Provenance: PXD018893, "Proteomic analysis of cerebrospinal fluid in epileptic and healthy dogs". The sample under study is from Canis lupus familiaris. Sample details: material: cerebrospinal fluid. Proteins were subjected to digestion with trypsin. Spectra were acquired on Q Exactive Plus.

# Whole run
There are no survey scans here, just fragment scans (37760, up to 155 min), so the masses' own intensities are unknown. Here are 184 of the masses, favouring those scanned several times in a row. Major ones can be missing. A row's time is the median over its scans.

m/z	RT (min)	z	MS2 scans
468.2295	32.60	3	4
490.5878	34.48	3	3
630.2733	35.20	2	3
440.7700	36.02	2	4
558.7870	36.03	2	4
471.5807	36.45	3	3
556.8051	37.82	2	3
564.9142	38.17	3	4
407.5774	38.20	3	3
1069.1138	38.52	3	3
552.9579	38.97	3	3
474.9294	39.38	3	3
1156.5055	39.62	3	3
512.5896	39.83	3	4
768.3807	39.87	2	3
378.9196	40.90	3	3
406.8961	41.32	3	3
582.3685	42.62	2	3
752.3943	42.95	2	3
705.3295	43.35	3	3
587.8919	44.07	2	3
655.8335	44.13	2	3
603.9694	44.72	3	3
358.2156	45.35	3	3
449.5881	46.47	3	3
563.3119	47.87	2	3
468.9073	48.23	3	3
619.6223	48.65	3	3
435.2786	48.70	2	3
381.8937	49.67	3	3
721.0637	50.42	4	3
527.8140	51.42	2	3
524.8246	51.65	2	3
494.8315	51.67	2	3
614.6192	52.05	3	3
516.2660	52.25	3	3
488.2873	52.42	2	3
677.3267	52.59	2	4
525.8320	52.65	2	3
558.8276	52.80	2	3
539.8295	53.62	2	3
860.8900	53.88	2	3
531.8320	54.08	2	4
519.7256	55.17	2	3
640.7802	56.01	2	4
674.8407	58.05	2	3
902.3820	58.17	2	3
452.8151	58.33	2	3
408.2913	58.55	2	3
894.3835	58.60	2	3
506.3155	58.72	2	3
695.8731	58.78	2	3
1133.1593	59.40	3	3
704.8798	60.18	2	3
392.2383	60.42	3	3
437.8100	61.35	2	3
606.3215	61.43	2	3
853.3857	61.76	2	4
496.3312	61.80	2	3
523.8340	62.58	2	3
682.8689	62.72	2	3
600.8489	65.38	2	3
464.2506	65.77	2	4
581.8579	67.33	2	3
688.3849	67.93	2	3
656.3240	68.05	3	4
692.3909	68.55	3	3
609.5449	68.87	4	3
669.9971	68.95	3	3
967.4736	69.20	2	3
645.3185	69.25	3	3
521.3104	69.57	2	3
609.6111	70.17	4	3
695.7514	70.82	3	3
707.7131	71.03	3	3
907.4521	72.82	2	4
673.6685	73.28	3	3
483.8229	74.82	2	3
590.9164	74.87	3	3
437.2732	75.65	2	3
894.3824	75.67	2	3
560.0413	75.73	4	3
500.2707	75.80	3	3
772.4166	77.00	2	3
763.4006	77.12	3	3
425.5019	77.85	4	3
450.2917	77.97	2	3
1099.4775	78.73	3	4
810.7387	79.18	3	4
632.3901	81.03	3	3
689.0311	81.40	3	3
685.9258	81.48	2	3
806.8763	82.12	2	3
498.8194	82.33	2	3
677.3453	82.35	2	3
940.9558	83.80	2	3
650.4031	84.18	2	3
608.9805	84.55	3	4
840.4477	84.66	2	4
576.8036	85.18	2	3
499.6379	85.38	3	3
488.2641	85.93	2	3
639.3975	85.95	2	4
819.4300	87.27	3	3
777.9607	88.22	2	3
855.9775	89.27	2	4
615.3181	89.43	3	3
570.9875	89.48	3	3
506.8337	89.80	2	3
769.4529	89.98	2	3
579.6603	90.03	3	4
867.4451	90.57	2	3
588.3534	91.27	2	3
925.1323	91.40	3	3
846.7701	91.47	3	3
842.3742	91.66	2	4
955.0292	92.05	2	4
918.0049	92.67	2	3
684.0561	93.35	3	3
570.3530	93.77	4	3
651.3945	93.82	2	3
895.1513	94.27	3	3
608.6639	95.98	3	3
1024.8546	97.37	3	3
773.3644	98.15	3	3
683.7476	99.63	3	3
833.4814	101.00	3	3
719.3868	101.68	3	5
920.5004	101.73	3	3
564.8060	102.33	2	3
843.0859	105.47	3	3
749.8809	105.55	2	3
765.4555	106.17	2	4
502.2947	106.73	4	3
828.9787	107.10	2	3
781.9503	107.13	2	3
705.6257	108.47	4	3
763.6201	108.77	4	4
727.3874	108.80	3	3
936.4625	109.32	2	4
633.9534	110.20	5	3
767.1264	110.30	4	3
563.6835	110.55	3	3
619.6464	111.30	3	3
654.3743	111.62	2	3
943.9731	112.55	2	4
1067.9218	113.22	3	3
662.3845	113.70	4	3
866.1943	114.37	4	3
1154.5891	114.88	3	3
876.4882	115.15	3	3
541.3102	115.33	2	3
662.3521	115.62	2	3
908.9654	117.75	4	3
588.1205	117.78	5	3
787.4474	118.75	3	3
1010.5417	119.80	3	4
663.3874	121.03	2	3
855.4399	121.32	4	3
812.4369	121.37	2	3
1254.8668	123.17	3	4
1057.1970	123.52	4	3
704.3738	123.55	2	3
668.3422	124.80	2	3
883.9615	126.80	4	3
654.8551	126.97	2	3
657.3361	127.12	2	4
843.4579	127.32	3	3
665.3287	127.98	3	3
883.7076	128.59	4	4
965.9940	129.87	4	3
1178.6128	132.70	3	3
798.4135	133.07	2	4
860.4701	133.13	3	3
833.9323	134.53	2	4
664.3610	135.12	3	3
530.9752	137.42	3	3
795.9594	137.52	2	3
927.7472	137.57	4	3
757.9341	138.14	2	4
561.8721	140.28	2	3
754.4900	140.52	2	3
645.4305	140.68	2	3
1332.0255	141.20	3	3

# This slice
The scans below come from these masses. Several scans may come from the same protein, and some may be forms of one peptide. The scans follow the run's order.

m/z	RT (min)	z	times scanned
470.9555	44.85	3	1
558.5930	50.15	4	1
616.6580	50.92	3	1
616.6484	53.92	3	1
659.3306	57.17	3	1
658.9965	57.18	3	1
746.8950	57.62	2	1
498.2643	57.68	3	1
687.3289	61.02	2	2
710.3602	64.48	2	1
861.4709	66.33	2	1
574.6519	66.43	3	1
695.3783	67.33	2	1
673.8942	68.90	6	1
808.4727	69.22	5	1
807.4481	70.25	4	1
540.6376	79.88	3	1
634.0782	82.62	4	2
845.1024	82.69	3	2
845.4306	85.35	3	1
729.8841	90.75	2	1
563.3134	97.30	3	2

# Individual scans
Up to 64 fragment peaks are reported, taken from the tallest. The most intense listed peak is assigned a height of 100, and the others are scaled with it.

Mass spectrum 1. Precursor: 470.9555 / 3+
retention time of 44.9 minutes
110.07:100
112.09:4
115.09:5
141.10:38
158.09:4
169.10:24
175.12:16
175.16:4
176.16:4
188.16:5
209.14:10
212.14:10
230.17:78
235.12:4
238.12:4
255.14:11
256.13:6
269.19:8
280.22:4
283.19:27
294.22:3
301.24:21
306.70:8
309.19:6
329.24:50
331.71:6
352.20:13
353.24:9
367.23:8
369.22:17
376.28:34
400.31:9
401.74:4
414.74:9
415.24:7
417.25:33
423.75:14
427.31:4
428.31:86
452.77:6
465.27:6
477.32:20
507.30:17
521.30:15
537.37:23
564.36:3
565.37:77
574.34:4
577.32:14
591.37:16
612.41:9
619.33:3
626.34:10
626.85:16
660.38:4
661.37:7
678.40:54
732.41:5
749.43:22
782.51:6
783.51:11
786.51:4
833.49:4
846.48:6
Ions assigned: 110.07 -> H immonium; 141.10 -> internal PA-28; 169.10 -> internal PA; 230.17 -> cleaved tag; 235.12 -> internal HP; 238.12 -> internal PAS-18; 256.13 -> internal PAS; 283.19 -> b3^2+; 301.24 -> a1; 329.24 -> b1; 331.71 -> b4^2+; 367.23 -> b5^2+; 376.28 -> y1; 400.31 -> a2; 401.74 -> b6-18^2+; 414.74 -> y6-18^2+; 415.24 -> y6-17^2+; 423.75 -> y6^2+; 428.31 -> b2; 465.27 -> precursor-17^3+; 477.32 -> y2; 537.37 -> a3; 565.37 -> b3; 574.34 -> y3-17; 591.37 -> y3; 660.38 -> y4-18; 661.37 -> y4-17; 678.40 -> y4; 732.41 -> y5-17; 749.43 -> y5; 846.48 -> y6
Top candidate: [+229.1629]-VVHPASNTK[+229.1629] (prob. 99%)
Protein: Ig-like domain-containing protein (A0A8I3RZS1)

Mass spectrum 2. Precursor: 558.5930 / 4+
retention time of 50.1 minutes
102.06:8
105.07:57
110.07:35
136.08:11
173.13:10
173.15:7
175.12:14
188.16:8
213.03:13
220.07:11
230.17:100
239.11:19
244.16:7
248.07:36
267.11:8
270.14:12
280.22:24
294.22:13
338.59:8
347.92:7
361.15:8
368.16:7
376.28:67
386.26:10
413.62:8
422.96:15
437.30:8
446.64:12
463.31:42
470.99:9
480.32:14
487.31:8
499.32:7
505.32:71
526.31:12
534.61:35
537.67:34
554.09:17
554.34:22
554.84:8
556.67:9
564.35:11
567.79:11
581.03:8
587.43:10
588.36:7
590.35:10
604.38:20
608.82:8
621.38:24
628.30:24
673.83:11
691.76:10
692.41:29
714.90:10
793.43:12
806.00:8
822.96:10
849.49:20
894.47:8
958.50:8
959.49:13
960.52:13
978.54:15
Ions assigned: 230.17 -> cleaved tag; 294.22 -> b1^2+; 347.92 -> b3^3+; 376.28 -> y1; 422.96 -> b5^3+; 446.64 -> b6^3+; 463.31 -> y2; 480.32 -> b7^3+; 499.32 -> b8^3+; 537.67 -> b9^3+; 554.09 -> precursor-18^4+; 554.34 -> precursor-18^4+ isotope; 556.67 -> b10^3+; 564.35 -> y3; 587.43 -> b1; 590.35 -> b11^3+; 621.38 -> y4; 793.43 -> y6; 806.00 -> b9^2+; 822.96 -> y12^2+; 894.47 -> y7
Top candidate: [+229.1629]-K[+229.1629]PK[+229.1629]PQATGDGTSK[+229.1629] (prob. 99%)
Protein: Trans-golgi network protein 2 (TGOLN2, A0A8P0PFT0)

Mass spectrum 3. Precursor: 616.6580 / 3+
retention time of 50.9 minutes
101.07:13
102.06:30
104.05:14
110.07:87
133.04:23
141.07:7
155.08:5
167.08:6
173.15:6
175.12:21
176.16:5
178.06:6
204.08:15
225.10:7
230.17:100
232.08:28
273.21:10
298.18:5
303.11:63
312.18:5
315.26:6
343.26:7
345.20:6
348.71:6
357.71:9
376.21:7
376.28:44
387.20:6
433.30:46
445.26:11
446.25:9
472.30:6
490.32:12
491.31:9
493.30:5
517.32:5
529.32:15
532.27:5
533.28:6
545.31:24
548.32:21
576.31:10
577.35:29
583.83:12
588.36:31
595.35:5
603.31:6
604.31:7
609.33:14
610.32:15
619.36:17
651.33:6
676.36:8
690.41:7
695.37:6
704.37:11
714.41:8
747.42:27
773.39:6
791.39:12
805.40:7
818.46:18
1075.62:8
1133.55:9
Ions assigned: 101.07 -> Q immonium; 104.05 -> M immonium; 110.07 -> H immonium; 230.17 -> cleaved tag; 348.71 -> y4-18^2+; 357.71 -> y4^2+; 376.28 -> y1; 445.26 -> b2; 490.32 -> y2; 576.31 -> b3; 577.35 -> y3; 610.32 -> precursor-18^3+; 704.37 -> b4; 714.41 -> y4; 773.39 -> b5-18; 791.39 -> b5; 1133.55 -> b8
Top candidate: [+229.1629]-SQMQSLNDHSNK[+229.1629] isolated at M+1 (prob. 99%)
Protein: Trans-golgi network protein 2 (TGOLN2, A0A8P0PFT0)

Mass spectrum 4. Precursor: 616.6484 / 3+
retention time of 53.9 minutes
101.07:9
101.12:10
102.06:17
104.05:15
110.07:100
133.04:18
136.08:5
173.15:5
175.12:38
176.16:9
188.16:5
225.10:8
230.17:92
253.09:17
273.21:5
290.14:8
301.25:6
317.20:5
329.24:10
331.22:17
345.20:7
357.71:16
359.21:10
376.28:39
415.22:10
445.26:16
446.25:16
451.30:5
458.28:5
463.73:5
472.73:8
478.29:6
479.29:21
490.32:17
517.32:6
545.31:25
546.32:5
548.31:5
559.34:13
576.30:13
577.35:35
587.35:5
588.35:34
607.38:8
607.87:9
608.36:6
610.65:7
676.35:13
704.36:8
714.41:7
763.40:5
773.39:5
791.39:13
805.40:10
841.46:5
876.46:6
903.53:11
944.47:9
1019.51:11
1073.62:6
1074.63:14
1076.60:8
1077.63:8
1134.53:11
Ions assigned: 101.07 -> Q immonium; 104.05 -> M immonium; 110.07 -> H immonium; 225.10 -> internal HS; 230.17 -> cleaved tag; 253.09 -> internal DH; 317.20 -> b1; 357.71 -> y4^2+; 376.28 -> y1; 415.22 -> y5^2+; 445.26 -> b2; 463.73 -> y6-18^2+; 472.73 -> y6^2+; 490.32 -> y2; 548.31 -> a3; 559.34 -> y3-18; 576.30 -> b3; 577.35 -> y3; 610.65 -> precursor-18^3+; 704.36 -> b4; 714.41 -> y4; 763.40 -> a5; 773.39 -> b5-18; 791.39 -> b5; 944.47 -> y6; 1019.51 -> b7; 1134.53 -> b8
Top candidate: [+229.1629]-SQMQSLN[+0.9840]DHSNK[+229.1629] (prob. 99%)
Protein: Trans-golgi network protein 2 (TGOLN2, A0A8P0PFT0)

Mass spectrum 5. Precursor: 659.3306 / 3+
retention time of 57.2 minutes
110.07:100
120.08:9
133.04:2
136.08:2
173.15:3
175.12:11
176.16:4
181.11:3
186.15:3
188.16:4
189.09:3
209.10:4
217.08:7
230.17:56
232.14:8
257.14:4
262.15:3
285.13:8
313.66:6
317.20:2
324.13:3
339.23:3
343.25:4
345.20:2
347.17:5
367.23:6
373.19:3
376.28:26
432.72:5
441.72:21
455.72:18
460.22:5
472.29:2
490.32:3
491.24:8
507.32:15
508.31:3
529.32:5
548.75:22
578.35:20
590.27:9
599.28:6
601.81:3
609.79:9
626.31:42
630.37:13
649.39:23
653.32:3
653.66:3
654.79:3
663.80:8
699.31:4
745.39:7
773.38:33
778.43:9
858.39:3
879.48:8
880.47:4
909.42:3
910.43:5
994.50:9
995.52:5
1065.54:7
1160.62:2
Ions assigned: 110.07 -> H immonium; 120.08 -> F immonium; 181.11 -> internal HA-28; 189.09 -> internal DT-28; 209.10 -> internal HA; 217.08 -> internal DT; 230.17 -> cleaved tag; 257.14 -> internal FH-28; 285.13 -> internal FH; 313.66 -> b4^2+; 324.13 -> internal HAD; 339.23 -> a1; 367.23 -> b1; 376.28 -> y1; 455.72 -> b6^2+; 491.24 -> b7^2+; 507.32 -> y2; 548.75 -> b8^2+; 578.35 -> y3; 590.27 -> b9-18^2+; 599.28 -> b9^2+; 601.81 -> y9^2+; 626.31 -> b4; 649.39 -> y4; 653.32 -> precursor-17^3+; 663.80 -> b10^2+; 699.31 -> b11^2+; 745.39 -> a5; 773.38 -> b5; 778.43 -> y5; 879.48 -> y6; 910.43 -> b6; 994.50 -> y7; 1065.54 -> y8
Top candidate: [+229.1629]-HSGDFHADTEAAMK[+229.1629] isolated at M+1 (prob. 99%)
Protein: Myoglobin (MB, P63113)

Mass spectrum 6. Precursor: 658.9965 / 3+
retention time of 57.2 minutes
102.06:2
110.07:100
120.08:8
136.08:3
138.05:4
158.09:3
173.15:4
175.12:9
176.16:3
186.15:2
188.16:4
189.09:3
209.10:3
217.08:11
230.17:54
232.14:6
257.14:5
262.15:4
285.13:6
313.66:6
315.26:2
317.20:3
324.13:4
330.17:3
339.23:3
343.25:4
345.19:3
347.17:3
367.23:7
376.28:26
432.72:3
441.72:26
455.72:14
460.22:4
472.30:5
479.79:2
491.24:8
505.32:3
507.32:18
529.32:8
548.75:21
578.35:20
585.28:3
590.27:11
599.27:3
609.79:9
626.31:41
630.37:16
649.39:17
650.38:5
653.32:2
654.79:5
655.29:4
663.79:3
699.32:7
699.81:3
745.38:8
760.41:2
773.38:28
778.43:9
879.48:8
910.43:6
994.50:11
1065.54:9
Ions assigned: 102.06 -> E immonium; 110.07 -> H immonium; 120.08 -> F immonium; 189.09 -> internal DT-28; 209.10 -> internal HA; 217.08 -> internal DT; 230.17 -> cleaved tag; 257.14 -> internal FH-28; 285.13 -> internal FH; 313.66 -> b4^2+; 324.13 -> internal HAD; 339.23 -> a1; 367.23 -> b1; 376.28 -> y1; 455.72 -> b6^2+; 491.24 -> b7^2+; 507.32 -> y2; 548.75 -> b8^2+; 578.35 -> y3; 590.27 -> b9-18^2+; 599.27 -> b9^2+; 626.31 -> b4; 649.39 -> y4; 653.32 -> precursor-17^3+; 654.79 -> b10-18^2+; 663.79 -> b10^2+; 699.32 -> b11^2+; 745.38 -> a5; 773.38 -> b5; 778.43 -> y5; 879.48 -> y6; 910.43 -> b6; 994.50 -> y7; 1065.54 -> y8
Top candidate: [+229.1629]-HSGDFHADTEAAMK[+229.1629] (prob. 99%)
Protein: Myoglobin (MB, P63113)

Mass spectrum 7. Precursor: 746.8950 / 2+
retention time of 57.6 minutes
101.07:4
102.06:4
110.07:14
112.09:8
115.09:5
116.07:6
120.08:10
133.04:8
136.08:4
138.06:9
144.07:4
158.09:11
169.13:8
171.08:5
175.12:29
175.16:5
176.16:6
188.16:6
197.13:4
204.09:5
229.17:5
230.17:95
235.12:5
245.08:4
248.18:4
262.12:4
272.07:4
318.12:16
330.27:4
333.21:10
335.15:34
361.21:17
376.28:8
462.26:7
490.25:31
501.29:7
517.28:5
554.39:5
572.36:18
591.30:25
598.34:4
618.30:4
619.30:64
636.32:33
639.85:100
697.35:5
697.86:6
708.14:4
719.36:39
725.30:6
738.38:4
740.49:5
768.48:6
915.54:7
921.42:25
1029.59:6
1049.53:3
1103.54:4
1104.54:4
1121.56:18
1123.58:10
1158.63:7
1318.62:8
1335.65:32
Ions assigned: 102.06 -> E immonium; 112.09 -> R-17 immonium; 120.08 -> F immonium; 133.04 -> C(cam) immonium; 158.09 -> y1-17; 175.12 -> y1; 230.17 -> cleaved tag; 318.12 -> y2-17; 335.15 -> y2; 554.39 -> internal K[+229.1629]PV; 572.36 -> b3; 639.85 -> y8^2+; 697.35 -> y9^2+; 725.30 -> y5; 738.38 -> precursor-17^2+; 740.49 -> a5; 768.48 -> b5; 915.54 -> b6; 921.42 -> y7; 1029.59 -> b7; 1158.63 -> b8
Top candidate: VDK[+229.1629]PVFNEC[+57.0215]R (prob. 99%)
Protein: Ig-like domain-containing protein (A0A8I3RZS1)

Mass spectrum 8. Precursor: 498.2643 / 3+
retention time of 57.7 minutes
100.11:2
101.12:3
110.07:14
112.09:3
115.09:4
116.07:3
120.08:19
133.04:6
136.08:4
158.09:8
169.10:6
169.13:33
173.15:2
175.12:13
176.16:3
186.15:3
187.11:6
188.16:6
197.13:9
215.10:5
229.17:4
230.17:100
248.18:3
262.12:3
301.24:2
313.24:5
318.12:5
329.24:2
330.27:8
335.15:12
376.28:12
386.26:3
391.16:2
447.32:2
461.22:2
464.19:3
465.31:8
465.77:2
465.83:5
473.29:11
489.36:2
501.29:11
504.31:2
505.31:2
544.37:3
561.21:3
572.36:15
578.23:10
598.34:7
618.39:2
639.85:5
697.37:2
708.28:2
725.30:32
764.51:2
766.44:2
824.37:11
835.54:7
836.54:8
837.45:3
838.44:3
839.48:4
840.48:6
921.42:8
Same neutral mass as scan 7, at another charge and at about the same time. Shared peaks include scan 7's b3, y1, y2, y5, y7 and y8^2+.
Ions assigned: 112.09 -> R-17 immonium; 120.08 -> F immonium; 133.04 -> C(cam) immonium; 158.09 -> y1-17; 175.12 -> y1; 187.11 -> a2; 215.10 -> b2; 230.17 -> cleaved tag; 318.12 -> y2-17; 335.15 -> y2; 391.16 -> internal FNE; 461.22 -> y7^2+; 464.19 -> y3; 544.37 -> a3; 561.21 -> y4-17; 572.36 -> b3; 578.23 -> y4; 639.85 -> y8^2+; 708.28 -> y5-17; 725.30 -> y5; 824.37 -> y6; 921.42 -> y7
Top candidate: VDK[+229.1629]PVFNEC[+57.0215]R (prob. 99%)
Protein: Ig-like domain-containing protein (A0A8I3RZS1)

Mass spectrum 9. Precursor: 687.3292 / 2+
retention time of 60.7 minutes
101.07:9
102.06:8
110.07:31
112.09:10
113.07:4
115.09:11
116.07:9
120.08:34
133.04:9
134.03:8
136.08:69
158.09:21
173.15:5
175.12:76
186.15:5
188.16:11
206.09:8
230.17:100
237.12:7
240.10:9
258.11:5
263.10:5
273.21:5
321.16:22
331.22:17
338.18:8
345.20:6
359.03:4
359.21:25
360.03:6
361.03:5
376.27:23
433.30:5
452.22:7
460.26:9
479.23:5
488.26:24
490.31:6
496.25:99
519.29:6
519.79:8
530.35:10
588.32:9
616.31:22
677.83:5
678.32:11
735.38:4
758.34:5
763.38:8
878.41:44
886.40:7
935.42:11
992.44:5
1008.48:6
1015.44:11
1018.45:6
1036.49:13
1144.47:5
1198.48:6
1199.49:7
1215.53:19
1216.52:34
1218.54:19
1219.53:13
Ions assigned: 101.07 -> Q immonium; 102.06 -> E immonium; 112.09 -> R-17 immonium; 120.08 -> F immonium; 136.08 -> Y immonium; 158.09 -> y1-17; 175.12 -> y1; 230.17 -> cleaved tag; 258.11 -> internal Q[+0.9840]Q; 263.10 -> internal FN[+0.9840]; 321.16 -> y2-17; 331.22 -> a1; 338.18 -> y2; 359.21 -> b1; 460.26 -> a2; 479.23 -> y4-17; 488.26 -> b2; 496.25 -> y4; 588.32 -> a3; 616.31 -> b3; 678.32 -> precursor-18^2+; 758.34 -> y6; 763.38 -> b4; 878.41 -> b5; 886.40 -> y7; 935.42 -> b6; 1008.48 -> a7; 1015.44 -> y8; 1018.45 -> b7-18; 1036.49 -> b7
Top candidate: [+229.1629]-EQ[+0.9840]QFN[+0.9840]GTYR (prob. 99%)
Protein: Ig-like domain-containing protein (A0A8I3RZS1)

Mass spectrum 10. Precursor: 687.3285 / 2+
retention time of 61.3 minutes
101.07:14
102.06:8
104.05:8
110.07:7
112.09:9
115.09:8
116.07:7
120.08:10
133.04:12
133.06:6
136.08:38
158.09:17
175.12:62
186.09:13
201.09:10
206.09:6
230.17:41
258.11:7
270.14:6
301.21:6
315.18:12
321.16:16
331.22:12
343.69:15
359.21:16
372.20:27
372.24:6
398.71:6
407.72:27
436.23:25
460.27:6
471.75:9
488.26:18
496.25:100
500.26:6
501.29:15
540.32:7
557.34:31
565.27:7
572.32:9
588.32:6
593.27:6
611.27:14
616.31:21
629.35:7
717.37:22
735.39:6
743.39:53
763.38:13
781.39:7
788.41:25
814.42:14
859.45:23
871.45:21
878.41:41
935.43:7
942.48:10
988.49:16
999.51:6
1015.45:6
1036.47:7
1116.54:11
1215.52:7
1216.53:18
Same precursor as scan 9. Recurring here: scan 9's b3, b4, b5, b6, b7, y1, y4 and y8.
Ions assigned: 101.07 -> Q immonium; 102.06 -> E immonium; 112.09 -> R-17 immonium; 120.08 -> F immonium; 136.08 -> Y immonium; 158.09 -> y1-17; 175.12 -> y1; 230.17 -> cleaved tag; 258.11 -> internal Q[+0.9840]Q; 321.16 -> y2-17; 331.22 -> a1; 359.21 -> b1; 460.27 -> a2; 488.26 -> b2; 496.25 -> y4; 588.32 -> a3; 593.27 -> y5-18; 616.31 -> b3; 735.39 -> a4; 763.38 -> b4; 878.41 -> b5; 935.43 -> b6; 1015.45 -> y8; 1036.47 -> b7
Top candidate: [+229.1629]-EQ[+0.9840]QFN[+0.9840]GTYR (prob. 98%)
Protein: Ig-like domain-containing protein (A0A8I3RZS1)

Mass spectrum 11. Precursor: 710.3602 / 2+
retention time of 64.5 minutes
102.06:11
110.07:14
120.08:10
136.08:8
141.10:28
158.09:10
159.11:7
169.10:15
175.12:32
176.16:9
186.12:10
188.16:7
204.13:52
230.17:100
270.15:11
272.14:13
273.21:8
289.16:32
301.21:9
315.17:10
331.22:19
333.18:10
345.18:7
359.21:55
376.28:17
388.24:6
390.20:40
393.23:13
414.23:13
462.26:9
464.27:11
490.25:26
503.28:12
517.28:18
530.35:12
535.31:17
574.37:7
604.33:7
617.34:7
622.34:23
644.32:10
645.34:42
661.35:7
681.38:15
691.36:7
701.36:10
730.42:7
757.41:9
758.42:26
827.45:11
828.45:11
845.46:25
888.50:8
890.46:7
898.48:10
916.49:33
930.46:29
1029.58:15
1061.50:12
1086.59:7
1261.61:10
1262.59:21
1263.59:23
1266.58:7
Ions assigned: 102.06 -> E immonium; 158.09 -> y1-17; 175.12 -> y1; 230.17 -> cleaved tag; 272.14 -> y2-17; 289.16 -> y2; 331.22 -> a1; 359.21 -> b1; 462.26 -> a2; 490.25 -> b2; 757.41 -> b5; 828.45 -> b6; 930.46 -> y9; 1061.50 -> y10
Top candidate: [+229.1629]-EMPGLASSENR (prob. 99%)
Protein: Trans-golgi network protein 2 (TGOLN2, A0A8P0PFT0)

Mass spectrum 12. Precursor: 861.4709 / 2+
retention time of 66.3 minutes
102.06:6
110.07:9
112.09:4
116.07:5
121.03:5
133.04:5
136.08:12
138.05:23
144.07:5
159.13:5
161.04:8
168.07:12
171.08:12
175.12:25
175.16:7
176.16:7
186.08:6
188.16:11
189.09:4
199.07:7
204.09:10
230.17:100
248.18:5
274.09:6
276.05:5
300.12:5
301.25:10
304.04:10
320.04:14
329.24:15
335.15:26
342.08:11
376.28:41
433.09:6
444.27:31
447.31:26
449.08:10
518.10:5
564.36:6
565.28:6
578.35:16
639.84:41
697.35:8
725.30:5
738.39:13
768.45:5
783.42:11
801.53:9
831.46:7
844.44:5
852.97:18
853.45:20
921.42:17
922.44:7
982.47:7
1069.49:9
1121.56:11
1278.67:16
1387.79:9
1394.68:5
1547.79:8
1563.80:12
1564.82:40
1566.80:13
Against scan 7, this peptide measures about 229.15 Da heavier. The peaks in common include scan 7's y1, y2, y5, y7, y8^2+ and y9^2+. Moved by the same mass: scan 7's b3 to 801.53, b8 to 1387.79.
Ions assigned: 102.06 -> E immonium; 112.09 -> R-17 immonium; 133.04 -> C(cam) immonium; 175.12 -> y1; 230.17 -> cleaved tag; 301.25 -> a1; 329.24 -> b1; 335.15 -> y2; 444.27 -> b2; 639.84 -> y8^2+; 697.35 -> y9^2+; 725.30 -> y5; 801.53 -> b3; 921.42 -> y7; 1278.67 -> y8; 1387.79 -> b8
Top candidate: [+229.1629]-VDK[+229.1629]PVFNEC[+57.0215]R (prob. 95%)
Protein: Ig-like domain-containing protein (A0A8I3RZS1)

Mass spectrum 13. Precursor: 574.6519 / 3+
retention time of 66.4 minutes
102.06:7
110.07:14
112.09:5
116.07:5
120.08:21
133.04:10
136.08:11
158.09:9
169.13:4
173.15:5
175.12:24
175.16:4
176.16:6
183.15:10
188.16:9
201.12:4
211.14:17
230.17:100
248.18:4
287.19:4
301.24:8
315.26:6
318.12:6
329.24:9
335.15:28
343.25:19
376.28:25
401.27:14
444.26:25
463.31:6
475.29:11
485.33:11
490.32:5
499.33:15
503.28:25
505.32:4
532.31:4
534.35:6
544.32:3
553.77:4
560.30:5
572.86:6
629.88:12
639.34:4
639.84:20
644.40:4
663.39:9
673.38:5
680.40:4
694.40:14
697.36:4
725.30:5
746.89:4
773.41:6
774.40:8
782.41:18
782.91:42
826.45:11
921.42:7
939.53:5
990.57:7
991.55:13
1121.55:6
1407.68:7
The same neutral mass as scan 12, in a different charge state and at about the same time. Recurring here: that scan's b1, b2, y1, y2, y5, y7, y8^2+ and y9^2+.
Ions assigned: 102.06 -> E immonium; 112.09 -> R-17 immonium; 120.08 -> F immonium; 133.04 -> C(cam) immonium; 158.09 -> y1-17; 175.12 -> y1; 230.17 -> cleaved tag; 301.24 -> a1; 318.12 -> y2-17; 329.24 -> b1; 335.15 -> y2; 401.27 -> b3^2+; 444.26 -> b2; 490.32 -> b5-18^2+; 499.33 -> b5^2+; 572.86 -> b6^2+; 629.88 -> b7^2+; 639.84 -> y8^2+; 694.40 -> b8^2+; 697.36 -> y9^2+; 725.30 -> y5; 921.42 -> y7
Top candidate: [+229.1629]-VDK[+229.1629]PVFNEC[+57.0215]R (prob. 99%)
Protein: Ig-like domain-containing protein (A0A8I3RZS1)

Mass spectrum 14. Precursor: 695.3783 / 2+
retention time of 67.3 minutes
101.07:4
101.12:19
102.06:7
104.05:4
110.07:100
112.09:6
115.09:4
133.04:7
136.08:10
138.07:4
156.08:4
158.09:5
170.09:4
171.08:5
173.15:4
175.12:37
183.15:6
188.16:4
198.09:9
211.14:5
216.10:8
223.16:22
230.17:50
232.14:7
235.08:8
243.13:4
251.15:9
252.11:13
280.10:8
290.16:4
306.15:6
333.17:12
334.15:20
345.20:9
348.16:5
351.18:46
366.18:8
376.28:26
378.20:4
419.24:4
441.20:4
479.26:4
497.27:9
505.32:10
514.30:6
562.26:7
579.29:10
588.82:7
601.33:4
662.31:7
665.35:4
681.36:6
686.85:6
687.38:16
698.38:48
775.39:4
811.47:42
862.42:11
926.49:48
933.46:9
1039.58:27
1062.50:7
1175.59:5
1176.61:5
Ions assigned: 102.06 -> E immonium; 110.07 -> H immonium; 112.09 -> R-17 immonium; 158.09 -> y1-17; 175.12 -> y1; 183.15 -> internal LP-28; 211.14 -> internal LP; 223.16 -> internal HI-28; 243.13 -> internal IE; 251.15 -> internal HI; 252.11 -> internal NH; 333.17 -> b3-18; 334.15 -> b3-17; 351.18 -> b3; 366.18 -> internal HID; 479.26 -> internal HIDL; 497.27 -> y4-17; 514.30 -> y4; 562.26 -> b5-17; 579.29 -> b5; 588.82 -> y10^2+; 601.33 -> y5; 681.36 -> y6-17; 698.38 -> y6; 811.47 -> y7; 926.49 -> y8; 1039.58 -> y9
Top candidate: VNHIDLPSPIER (prob. 99%)
Protein: Ig-like domain-containing protein (A0A8I3RZS1)

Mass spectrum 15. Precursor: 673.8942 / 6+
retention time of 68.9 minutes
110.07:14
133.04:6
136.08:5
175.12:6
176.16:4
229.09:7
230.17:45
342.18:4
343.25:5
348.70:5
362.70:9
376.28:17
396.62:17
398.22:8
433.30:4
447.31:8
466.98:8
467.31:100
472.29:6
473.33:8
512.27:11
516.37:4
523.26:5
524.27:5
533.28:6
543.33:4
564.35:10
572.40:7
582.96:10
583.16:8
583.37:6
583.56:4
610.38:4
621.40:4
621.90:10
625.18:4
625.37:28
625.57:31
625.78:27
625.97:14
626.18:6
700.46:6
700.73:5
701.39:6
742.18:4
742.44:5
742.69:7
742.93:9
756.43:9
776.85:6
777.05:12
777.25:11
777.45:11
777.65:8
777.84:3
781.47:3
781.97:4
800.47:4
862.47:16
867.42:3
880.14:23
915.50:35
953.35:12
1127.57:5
Ions assigned: 230.17 -> cleaved tag; 343.25 -> b1; 376.28 -> y1; 396.62 -> y4^3+; 467.31 -> y6^3+; 472.29 -> b2; 473.33 -> y2; 543.33 -> b3; 700.46 -> y6^2+; 800.47 -> b6; 880.14 -> b19^3+; 915.50 -> b7; 1127.57 -> b9
Top candidate: [+229.1629]-LEATGVDPDK[+229.1629]PK[+229.1629]PEATGEDPDK[+229.1629]K[+229.1629]PK[+229.1629] isolated at M+1 (prob. 90%)
Protein: Trans-golgi network protein 2 (TGOLN2, A0A8P0PFT0)

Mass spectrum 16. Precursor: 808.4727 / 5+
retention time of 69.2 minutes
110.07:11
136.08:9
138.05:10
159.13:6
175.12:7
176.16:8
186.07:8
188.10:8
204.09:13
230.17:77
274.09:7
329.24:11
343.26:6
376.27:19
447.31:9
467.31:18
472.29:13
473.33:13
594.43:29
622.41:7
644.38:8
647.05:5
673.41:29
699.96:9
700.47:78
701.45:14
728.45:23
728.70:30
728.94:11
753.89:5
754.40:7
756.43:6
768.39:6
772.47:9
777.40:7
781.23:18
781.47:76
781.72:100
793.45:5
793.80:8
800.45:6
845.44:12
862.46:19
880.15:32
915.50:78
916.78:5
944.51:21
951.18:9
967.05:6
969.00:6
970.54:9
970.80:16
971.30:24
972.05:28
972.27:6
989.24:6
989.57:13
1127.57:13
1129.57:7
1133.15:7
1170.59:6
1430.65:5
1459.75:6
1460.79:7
Ions assigned: 230.17 -> cleaved tag; 343.26 -> b1; 376.27 -> y1; 467.31 -> y6^3+; 472.29 -> b2; 473.33 -> y2; 594.43 -> y4^2+; 644.38 -> b4; 647.05 -> b12^3+; 700.47 -> y6^2+; 880.15 -> b19^3+; 915.50 -> b7; 1127.57 -> b9
Top candidate: [+229.1629]-LEATGVDPDK[+229.1629]PK[+229.1629]PEATGEDPDK[+229.1629]K[+229.1629]PK[+229.1629] isolated at M+1 (prob. 90%)
Protein: Trans-golgi network protein 2 (TGOLN2, A0A8P0PFT0)

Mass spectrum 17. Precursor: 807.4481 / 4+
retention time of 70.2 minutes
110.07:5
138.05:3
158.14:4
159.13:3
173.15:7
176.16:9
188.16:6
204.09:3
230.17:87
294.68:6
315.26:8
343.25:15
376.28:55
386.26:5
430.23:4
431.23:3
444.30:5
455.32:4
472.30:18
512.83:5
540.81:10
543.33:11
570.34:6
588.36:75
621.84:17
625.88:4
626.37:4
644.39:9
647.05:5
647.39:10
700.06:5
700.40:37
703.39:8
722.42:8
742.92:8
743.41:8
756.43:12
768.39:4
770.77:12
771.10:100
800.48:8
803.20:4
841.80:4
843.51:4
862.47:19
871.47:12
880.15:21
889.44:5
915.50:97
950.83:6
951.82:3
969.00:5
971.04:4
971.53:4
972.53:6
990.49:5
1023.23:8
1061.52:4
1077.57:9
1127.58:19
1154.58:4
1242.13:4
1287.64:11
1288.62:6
Ions assigned: 230.17 -> cleaved tag; 294.68 -> y3^2+; 315.26 -> a1; 343.25 -> b1; 376.28 -> y1; 444.30 -> a2; 455.32 -> internal K[+229.1629]P; 472.30 -> b2; 543.33 -> b3; 570.34 -> y3-18; 588.36 -> y3; 626.37 -> b4-18; 644.39 -> b4; 647.05 -> b12^3+; 647.39 -> b12^3+ isotope; 700.40 -> y13^3+; 703.39 -> y4; 722.42 -> b14^3+; 742.92 -> b10^2+; 771.10 -> y15^3+; 800.48 -> b6; 841.80 -> b18^3+; 862.47 -> y12-18^2+; 871.47 -> y12^2+; 880.15 -> b19^3+; 889.44 -> y6; 915.50 -> b7; 950.83 -> b21^3+; 990.49 -> y7; 1061.52 -> y8; 1127.58 -> b9; 1287.64 -> y10
Top candidate: [+229.1629]-LEATGVDPDK[+229.1629]PK[+229.1629]PEATGEDPDK[+229.1629] isolated at M+1 (prob. 99%)
Protein: Trans-golgi network protein 2 (TGOLN2, A0A8P0PFT0)

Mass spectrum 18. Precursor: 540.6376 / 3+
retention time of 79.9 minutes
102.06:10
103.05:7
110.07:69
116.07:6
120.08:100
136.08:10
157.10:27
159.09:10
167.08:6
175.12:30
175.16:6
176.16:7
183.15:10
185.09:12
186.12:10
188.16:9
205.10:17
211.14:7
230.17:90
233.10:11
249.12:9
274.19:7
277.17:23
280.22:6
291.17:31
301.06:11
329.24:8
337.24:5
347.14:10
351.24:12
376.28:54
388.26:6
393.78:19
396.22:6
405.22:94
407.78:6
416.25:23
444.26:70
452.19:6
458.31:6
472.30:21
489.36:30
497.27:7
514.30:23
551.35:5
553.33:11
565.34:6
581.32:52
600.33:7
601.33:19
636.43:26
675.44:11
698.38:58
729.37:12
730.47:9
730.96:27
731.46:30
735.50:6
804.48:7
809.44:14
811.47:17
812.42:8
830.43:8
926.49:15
Against scan 14, this peptide measures about 230.15 Da heavier. Recurring here: that scan's y1, y4, y5, y6, y7 and y8. Shifted by that mass: scan 14's b3 to 581.32, b5 to 809.44.
Ions assigned: 102.06 -> E immonium; 110.07 -> H immonium; 157.10 -> internal PS-28; 167.08 -> internal PS-18; 175.12 -> y1; 183.15 -> internal LP-28; 185.09 -> internal PS; 211.14 -> internal LP; 230.17 -> cleaved tag; 291.17 -> b3^2+; 329.24 -> b1; 396.22 -> b5-18^2+; 405.22 -> b5^2+; 444.26 -> b2; 497.27 -> y4-17; 514.30 -> y4; 553.33 -> a3; 581.32 -> b3; 601.33 -> y5; 698.38 -> y6; 809.44 -> b5; 811.47 -> y7; 926.49 -> y8
Top candidate: [+229.1629]-VN[+0.9840]HIDLPSPIER (prob. 99%)
Protein: Ig-like domain-containing protein (A0A8I3RZS1)

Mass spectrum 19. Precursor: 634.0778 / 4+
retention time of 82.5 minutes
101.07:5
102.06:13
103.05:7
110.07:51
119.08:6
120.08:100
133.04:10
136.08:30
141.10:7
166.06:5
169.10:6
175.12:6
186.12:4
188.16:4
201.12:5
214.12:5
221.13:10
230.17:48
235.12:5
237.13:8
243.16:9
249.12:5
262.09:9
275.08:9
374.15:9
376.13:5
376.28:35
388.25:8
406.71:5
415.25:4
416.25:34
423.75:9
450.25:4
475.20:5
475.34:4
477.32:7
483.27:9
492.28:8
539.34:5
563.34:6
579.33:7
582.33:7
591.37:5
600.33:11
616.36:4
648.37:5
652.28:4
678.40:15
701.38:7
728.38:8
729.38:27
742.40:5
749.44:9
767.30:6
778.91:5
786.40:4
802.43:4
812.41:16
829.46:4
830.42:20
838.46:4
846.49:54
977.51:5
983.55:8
Relative to scan 1, this peptide measures about 1122.44 Da heavier. Recurring here: that scan's y1, y2, y3, y4, y5, y6 and y6^2+.
Ions assigned: 102.06 -> E immonium; 110.07 -> H immonium; 120.08 -> F immonium; 133.04 -> C(cam) immonium; 141.10 -> internal PA-28; 169.10 -> internal PA; 186.12 -> internal NV-28; 214.12 -> internal NV; 221.13 -> internal TF-28; 230.17 -> cleaved tag; 235.12 -> internal HP; 237.13 -> internal VH; 249.12 -> internal TF; 262.09 -> internal TC[+57.0215]; 275.08 -> internal C[+57.0215]N; 374.15 -> internal C[+57.0215]NV; 376.13 -> internal TC[+57.0215]N; 376.28 -> y1; 388.25 -> a1; 416.25 -> b1; 423.75 -> y6^2+; 450.25 -> internal NVVH; 475.20 -> internal TC[+57.0215]NV; 477.32 -> y2; 483.27 -> y7-18^2+; 492.28 -> y7^2+; 582.33 -> b3-18; 591.37 -> y3; 600.33 -> b3; 648.37 -> y10^2+; 678.40 -> y4; 701.38 -> a4; 728.38 -> y11^2+; 729.38 -> b4; 749.44 -> y5; 778.91 -> y12^2+; 802.43 -> a5; 812.41 -> b5-18; 829.46 -> y6-17; 830.42 -> b5; 846.49 -> y6; 983.55 -> y7
Top candidate: [+229.1629]-WPSETFTC[+57.0215]NVVHPASNTK[+229.1629] (prob. 99%)
Protein: Ig-like domain-containing protein (A0A8I3RZS1)

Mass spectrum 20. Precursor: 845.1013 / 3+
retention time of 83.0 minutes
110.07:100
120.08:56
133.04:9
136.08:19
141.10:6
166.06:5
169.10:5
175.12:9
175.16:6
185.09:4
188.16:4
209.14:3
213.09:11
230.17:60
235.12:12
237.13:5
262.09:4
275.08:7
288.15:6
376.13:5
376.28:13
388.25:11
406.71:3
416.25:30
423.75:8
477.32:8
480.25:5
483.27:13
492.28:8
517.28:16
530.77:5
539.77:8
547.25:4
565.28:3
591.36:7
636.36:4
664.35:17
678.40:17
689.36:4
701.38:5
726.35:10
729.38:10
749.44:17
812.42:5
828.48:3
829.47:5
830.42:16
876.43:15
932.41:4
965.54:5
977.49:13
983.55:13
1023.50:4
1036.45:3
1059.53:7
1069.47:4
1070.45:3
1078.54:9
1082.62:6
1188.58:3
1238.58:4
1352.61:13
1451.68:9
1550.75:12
Same neutral mass as scan 19, in a different charge state and at about the same time. The peaks in common include scan 19's y1, y2, y3, y4, y5, y6^2+, y7 and y7^2+.
Ions assigned: 110.07 -> H immonium; 120.08 -> F immonium; 133.04 -> C(cam) immonium; 141.10 -> internal PA-28; 169.10 -> internal PA; 185.09 -> internal PS; 209.14 -> internal VH-28; 230.17 -> cleaved tag; 235.12 -> internal HP; 237.13 -> internal VH; 262.09 -> internal TC[+57.0215]; 275.08 -> internal C[+57.0215]N; 376.13 -> internal TC[+57.0215]N; 376.28 -> y1; 388.25 -> a1; 416.25 -> b1; 423.75 -> y6^2+; 477.32 -> y2; 483.27 -> y7-18^2+; 492.28 -> y7^2+; 591.36 -> y3; 678.40 -> y4; 701.38 -> a4; 729.38 -> b4; 749.44 -> y5; 812.42 -> b5-18; 828.48 -> y6-18; 829.47 -> y6-17; 830.42 -> b5; 965.54 -> y7-18; 977.49 -> b6; 983.55 -> y7; 1059.53 -> y17^2+; 1078.54 -> b7; 1082.62 -> y8; 1238.58 -> b8; 1352.61 -> b9; 1451.68 -> b10; 1550.75 -> b11
Top candidate: [+229.1629]-WPSETFTC[+57.0215]NVVHPASNTK[+229.1629] (prob. 99%)
Protein: Ig-like domain-containing protein (A0A8I3RZS1)

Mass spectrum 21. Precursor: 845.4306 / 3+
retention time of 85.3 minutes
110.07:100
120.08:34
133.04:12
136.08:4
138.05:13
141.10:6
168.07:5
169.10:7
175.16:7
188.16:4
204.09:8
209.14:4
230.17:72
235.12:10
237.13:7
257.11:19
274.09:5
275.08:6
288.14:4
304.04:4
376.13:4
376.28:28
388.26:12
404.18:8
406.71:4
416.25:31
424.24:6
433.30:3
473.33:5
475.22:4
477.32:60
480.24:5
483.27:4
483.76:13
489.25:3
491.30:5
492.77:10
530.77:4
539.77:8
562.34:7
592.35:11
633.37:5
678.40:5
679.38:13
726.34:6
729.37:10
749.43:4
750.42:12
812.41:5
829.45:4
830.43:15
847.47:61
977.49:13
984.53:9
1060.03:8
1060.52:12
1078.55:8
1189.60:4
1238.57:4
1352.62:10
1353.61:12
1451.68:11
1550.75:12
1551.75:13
Relative to scan 19, the neutral mass is about 0.99 Da heavier. Shared peaks include that scan's b1, b4, b5, y1 and y2. Shifted by that mass, divided by the ion's charge: scan 19's y3 to 592.35, y4 to 679.38, y5 to 750.42, y6 to 847.47, y6^2+ to 424.24.
Ions assigned: 110.07 -> H immonium; 120.08 -> F immonium; 133.04 -> C(cam) immonium; 141.10 -> internal PA-28; 169.10 -> internal PA; 209.14 -> internal VH-28; 230.17 -> cleaved tag; 235.12 -> internal HP; 237.13 -> internal VH; 275.08 -> internal C[+57.0215]N; 376.13 -> internal TC[+57.0215]N; 376.28 -> y1; 388.26 -> a1; 416.25 -> b1; 424.24 -> y6^2+; 477.32 -> y2; 483.76 -> y7-18^2+; 492.77 -> y7^2+; 592.35 -> y3; 679.38 -> y4; 729.37 -> b4; 750.42 -> y5; 812.41 -> b5-18; 829.45 -> y6-18; 830.43 -> b5; 847.47 -> y6; 977.49 -> b6; 984.53 -> y7; 1060.03 -> y17^2+; 1060.52 -> b7-18; 1078.55 -> b7; 1238.57 -> b8; 1352.62 -> b9; 1451.68 -> b10; 1550.75 -> b11; 1551.75 -> b11 isotope
Top candidate: [+229.1629]-WPSETFTC[+57.0215]NVVHPASN[+0.9840]TK[+229.1629] (prob. 99%)
Protein: Ig-like domain-containing protein (A0A8I3RZS1)

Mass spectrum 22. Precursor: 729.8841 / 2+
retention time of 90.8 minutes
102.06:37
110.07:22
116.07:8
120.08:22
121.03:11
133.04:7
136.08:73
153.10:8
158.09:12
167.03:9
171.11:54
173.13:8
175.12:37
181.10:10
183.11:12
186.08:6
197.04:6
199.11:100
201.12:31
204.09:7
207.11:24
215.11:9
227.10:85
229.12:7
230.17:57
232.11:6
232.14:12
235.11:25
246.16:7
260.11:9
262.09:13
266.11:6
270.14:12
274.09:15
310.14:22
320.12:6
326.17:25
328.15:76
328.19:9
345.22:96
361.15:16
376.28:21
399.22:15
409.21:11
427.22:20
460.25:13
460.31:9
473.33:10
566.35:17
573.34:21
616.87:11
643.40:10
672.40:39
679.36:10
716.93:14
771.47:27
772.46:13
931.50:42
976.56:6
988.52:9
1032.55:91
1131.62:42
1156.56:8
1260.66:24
Ions assigned: 102.06 -> E immonium; 133.04 -> C(cam) immonium; 158.09 -> y1-17; 171.11 -> a2; 173.13 -> internal VT-28; 175.12 -> y1; 181.10 -> b2-18; 183.11 -> internal VT-18; 199.11 -> b2; 201.12 -> internal VT; 215.11 -> y2-17; 227.10 -> internal PE; 229.12 -> internal EV; 232.11 -> internal C[+57.0215]V-28; 232.14 -> y2; 260.11 -> internal C[+57.0215]V; 262.09 -> internal TC[+57.0215]; 310.14 -> b3-18; 326.17 -> internal PEV; 328.15 -> b3; 345.22 -> y3; 361.15 -> internal VTC[+57.0215]; 399.22 -> a4; 409.21 -> b4-18; 427.22 -> b4; 460.25 -> y4; 573.34 -> y5; 672.40 -> y6; 679.36 -> y12^2+; 771.47 -> y7; 931.50 -> y8; 1032.55 -> y9; 1131.62 -> y10; 1260.66 -> y11
Top candidate: TPEVTC[+57.0215]VVLDLGR (prob. 99%)
Protein: Ig-like domain-containing protein (A0A8I3RZS1)

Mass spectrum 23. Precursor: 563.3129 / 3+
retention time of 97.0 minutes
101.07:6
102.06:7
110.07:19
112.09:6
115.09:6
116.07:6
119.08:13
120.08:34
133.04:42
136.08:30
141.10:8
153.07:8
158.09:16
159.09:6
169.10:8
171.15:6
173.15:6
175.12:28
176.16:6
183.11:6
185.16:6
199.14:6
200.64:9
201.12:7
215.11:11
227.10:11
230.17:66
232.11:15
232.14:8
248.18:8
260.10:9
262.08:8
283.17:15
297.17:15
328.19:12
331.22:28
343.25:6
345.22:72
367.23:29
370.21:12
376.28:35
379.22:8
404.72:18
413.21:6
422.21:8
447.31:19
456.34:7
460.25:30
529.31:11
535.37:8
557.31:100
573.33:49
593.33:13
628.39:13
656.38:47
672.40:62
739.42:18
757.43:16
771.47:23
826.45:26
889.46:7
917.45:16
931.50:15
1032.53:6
Against scan 22, this peptide measures about 229.16 Da heavier. The peaks in common include scan 22's y1, y2, y3, y4, y5, y6, y7 and y8. Shifted by that mass: scan 22's b3 to 557.31, b4 to 656.38.
Ions assigned: 102.06 -> E immonium; 112.09 -> R-17 immonium; 133.04 -> C(cam) immonium; 158.09 -> y1-17; 171.15 -> internal VV-28; 175.12 -> y1; 183.11 -> internal VT-18; 199.14 -> internal VV; 201.12 -> internal VT; 215.11 -> y2-17; 227.10 -> internal PE; 230.17 -> cleaved tag; 232.11 -> internal C[+57.0215]V-28; 232.14 -> y2; 260.10 -> internal C[+57.0215]V; 262.08 -> internal TC[+57.0215]; 328.19 -> y6-17^2+; 331.22 -> b1; 345.22 -> y3; 460.25 -> y4; 529.31 -> a3; 557.31 -> b3; 573.33 -> y5; 628.39 -> a4; 656.38 -> b4; 672.40 -> y6; 739.42 -> b5-18; 757.43 -> b5; 771.47 -> y7; 917.45 -> b6; 931.50 -> y8
Top candidate: [+229.1629]-TPEVTC[+57.0215]VVLDLGR (prob. 99%)
Protein: Ig-like domain-containing protein (A0A8I3RZS1)

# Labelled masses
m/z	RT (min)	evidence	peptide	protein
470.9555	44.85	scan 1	[+229.1629]-VVHPASNTK[+229.1629]	Ig-like domain-containing protein (A0A8I3RZS1)
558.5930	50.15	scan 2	[+229.1629]-K[+229.1629]PK[+229.1629]PQATGDGTSK[+229.1629]	TGOLN2
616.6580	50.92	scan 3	[+229.1629]-SQMQSLNDHSNK[+229.1629] isolated at M+1	TGOLN2
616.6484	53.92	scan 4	[+229.1629]-SQMQSLN[+0.9840]DHSNK[+229.1629]	TGOLN2
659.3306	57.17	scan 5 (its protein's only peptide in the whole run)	[+229.1629]-HSGDFHADTEAAMK[+229.1629] isolated at M+1	MB (rests on one peptide)
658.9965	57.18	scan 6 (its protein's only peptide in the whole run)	[+229.1629]-HSGDFHADTEAAMK[+229.1629]	MB (rests on one peptide)
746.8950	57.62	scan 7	VDK[+229.1629]PVFNEC[+57.0215]R	Ig-like domain-containing protein (A0A8I3RZS1)
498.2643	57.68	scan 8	VDK[+229.1629]PVFNEC[+57.0215]R	Ig-like domain-containing protein (A0A8I3RZS1)
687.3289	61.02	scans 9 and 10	[+229.1629]-EQ[+0.9840]QFN[+0.9840]GTYR	Ig-like domain-containing protein (A0A8I3RZS1)
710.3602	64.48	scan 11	[+229.1629]-EMPGLASSENR	TGOLN2
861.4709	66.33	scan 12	[+229.1629]-VDK[+229.1629]PVFNEC[+57.0215]R	Ig-like domain-containing protein (A0A8I3RZS1)
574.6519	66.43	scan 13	[+229.1629]-VDK[+229.1629]PVFNEC[+57.0215]R	Ig-like domain-containing protein (A0A8I3RZS1)
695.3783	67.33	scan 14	VNHIDLPSPIER	Ig-like domain-containing protein (A0A8I3RZS1)
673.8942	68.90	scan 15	[+229.1629]-LEATGVDPDK[+229.1629]PK[+229.1629]PEATGEDPDK[+229.1629]K[+229.1629]PK[+229.1629] isolated at M+1	TGOLN2
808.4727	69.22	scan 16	[+229.1629]-LEATGVDPDK[+229.1629]PK[+229.1629]PEATGEDPDK[+229.1629]K[+229.1629]PK[+229.1629] isolated at M+1	TGOLN2
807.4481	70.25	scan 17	[+229.1629]-LEATGVDPDK[+229.1629]PK[+229.1629]PEATGEDPDK[+229.1629] isolated at M+1	TGOLN2
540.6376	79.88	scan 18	[+229.1629]-VN[+0.9840]HIDLPSPIER	Ig-like domain-containing protein (A0A8I3RZS1)
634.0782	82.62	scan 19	[+229.1629]-WPSETFTC[+57.0215]NVVHPASNTK[+229.1629]	Ig-like domain-containing protein (A0A8I3RZS1)
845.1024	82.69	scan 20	[+229.1629]-WPSETFTC[+57.0215]NVVHPASNTK[+229.1629]	Ig-like domain-containing protein (A0A8I3RZS1)
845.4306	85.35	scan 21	[+229.1629]-WPSETFTC[+57.0215]NVVHPASN[+0.9840]TK[+229.1629]	Ig-like domain-containing protein (A0A8I3RZS1)
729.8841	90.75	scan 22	TPEVTC[+57.0215]VVLDLGR	Ig-like domain-containing protein (A0A8I3RZS1)
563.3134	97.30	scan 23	[+229.1629]-TPEVTC[+57.0215]VVLDLGR	Ig-like domain-containing protein (A0A8I3RZS1)

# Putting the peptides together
- Scans 1, 7, 8, 9, 10, 12, 13, 14, 18, 19, 20, 21, 22 and 23: 6 peptides of Ig-like domain-containing protein (A0A8I3RZS1). These scans cover residues 213-240, 274-286, 311-319 and 341-352 of its 468 residues.
- Scans 2, 3, 4, 11, 15, 16 and 17: 5 peptides of Trans-golgi network protein 2 (TGOLN2, A0A8P0PFT0). These scans cover residues 124-148, 273-285, 288-299 and 383-393 of its 475 residues.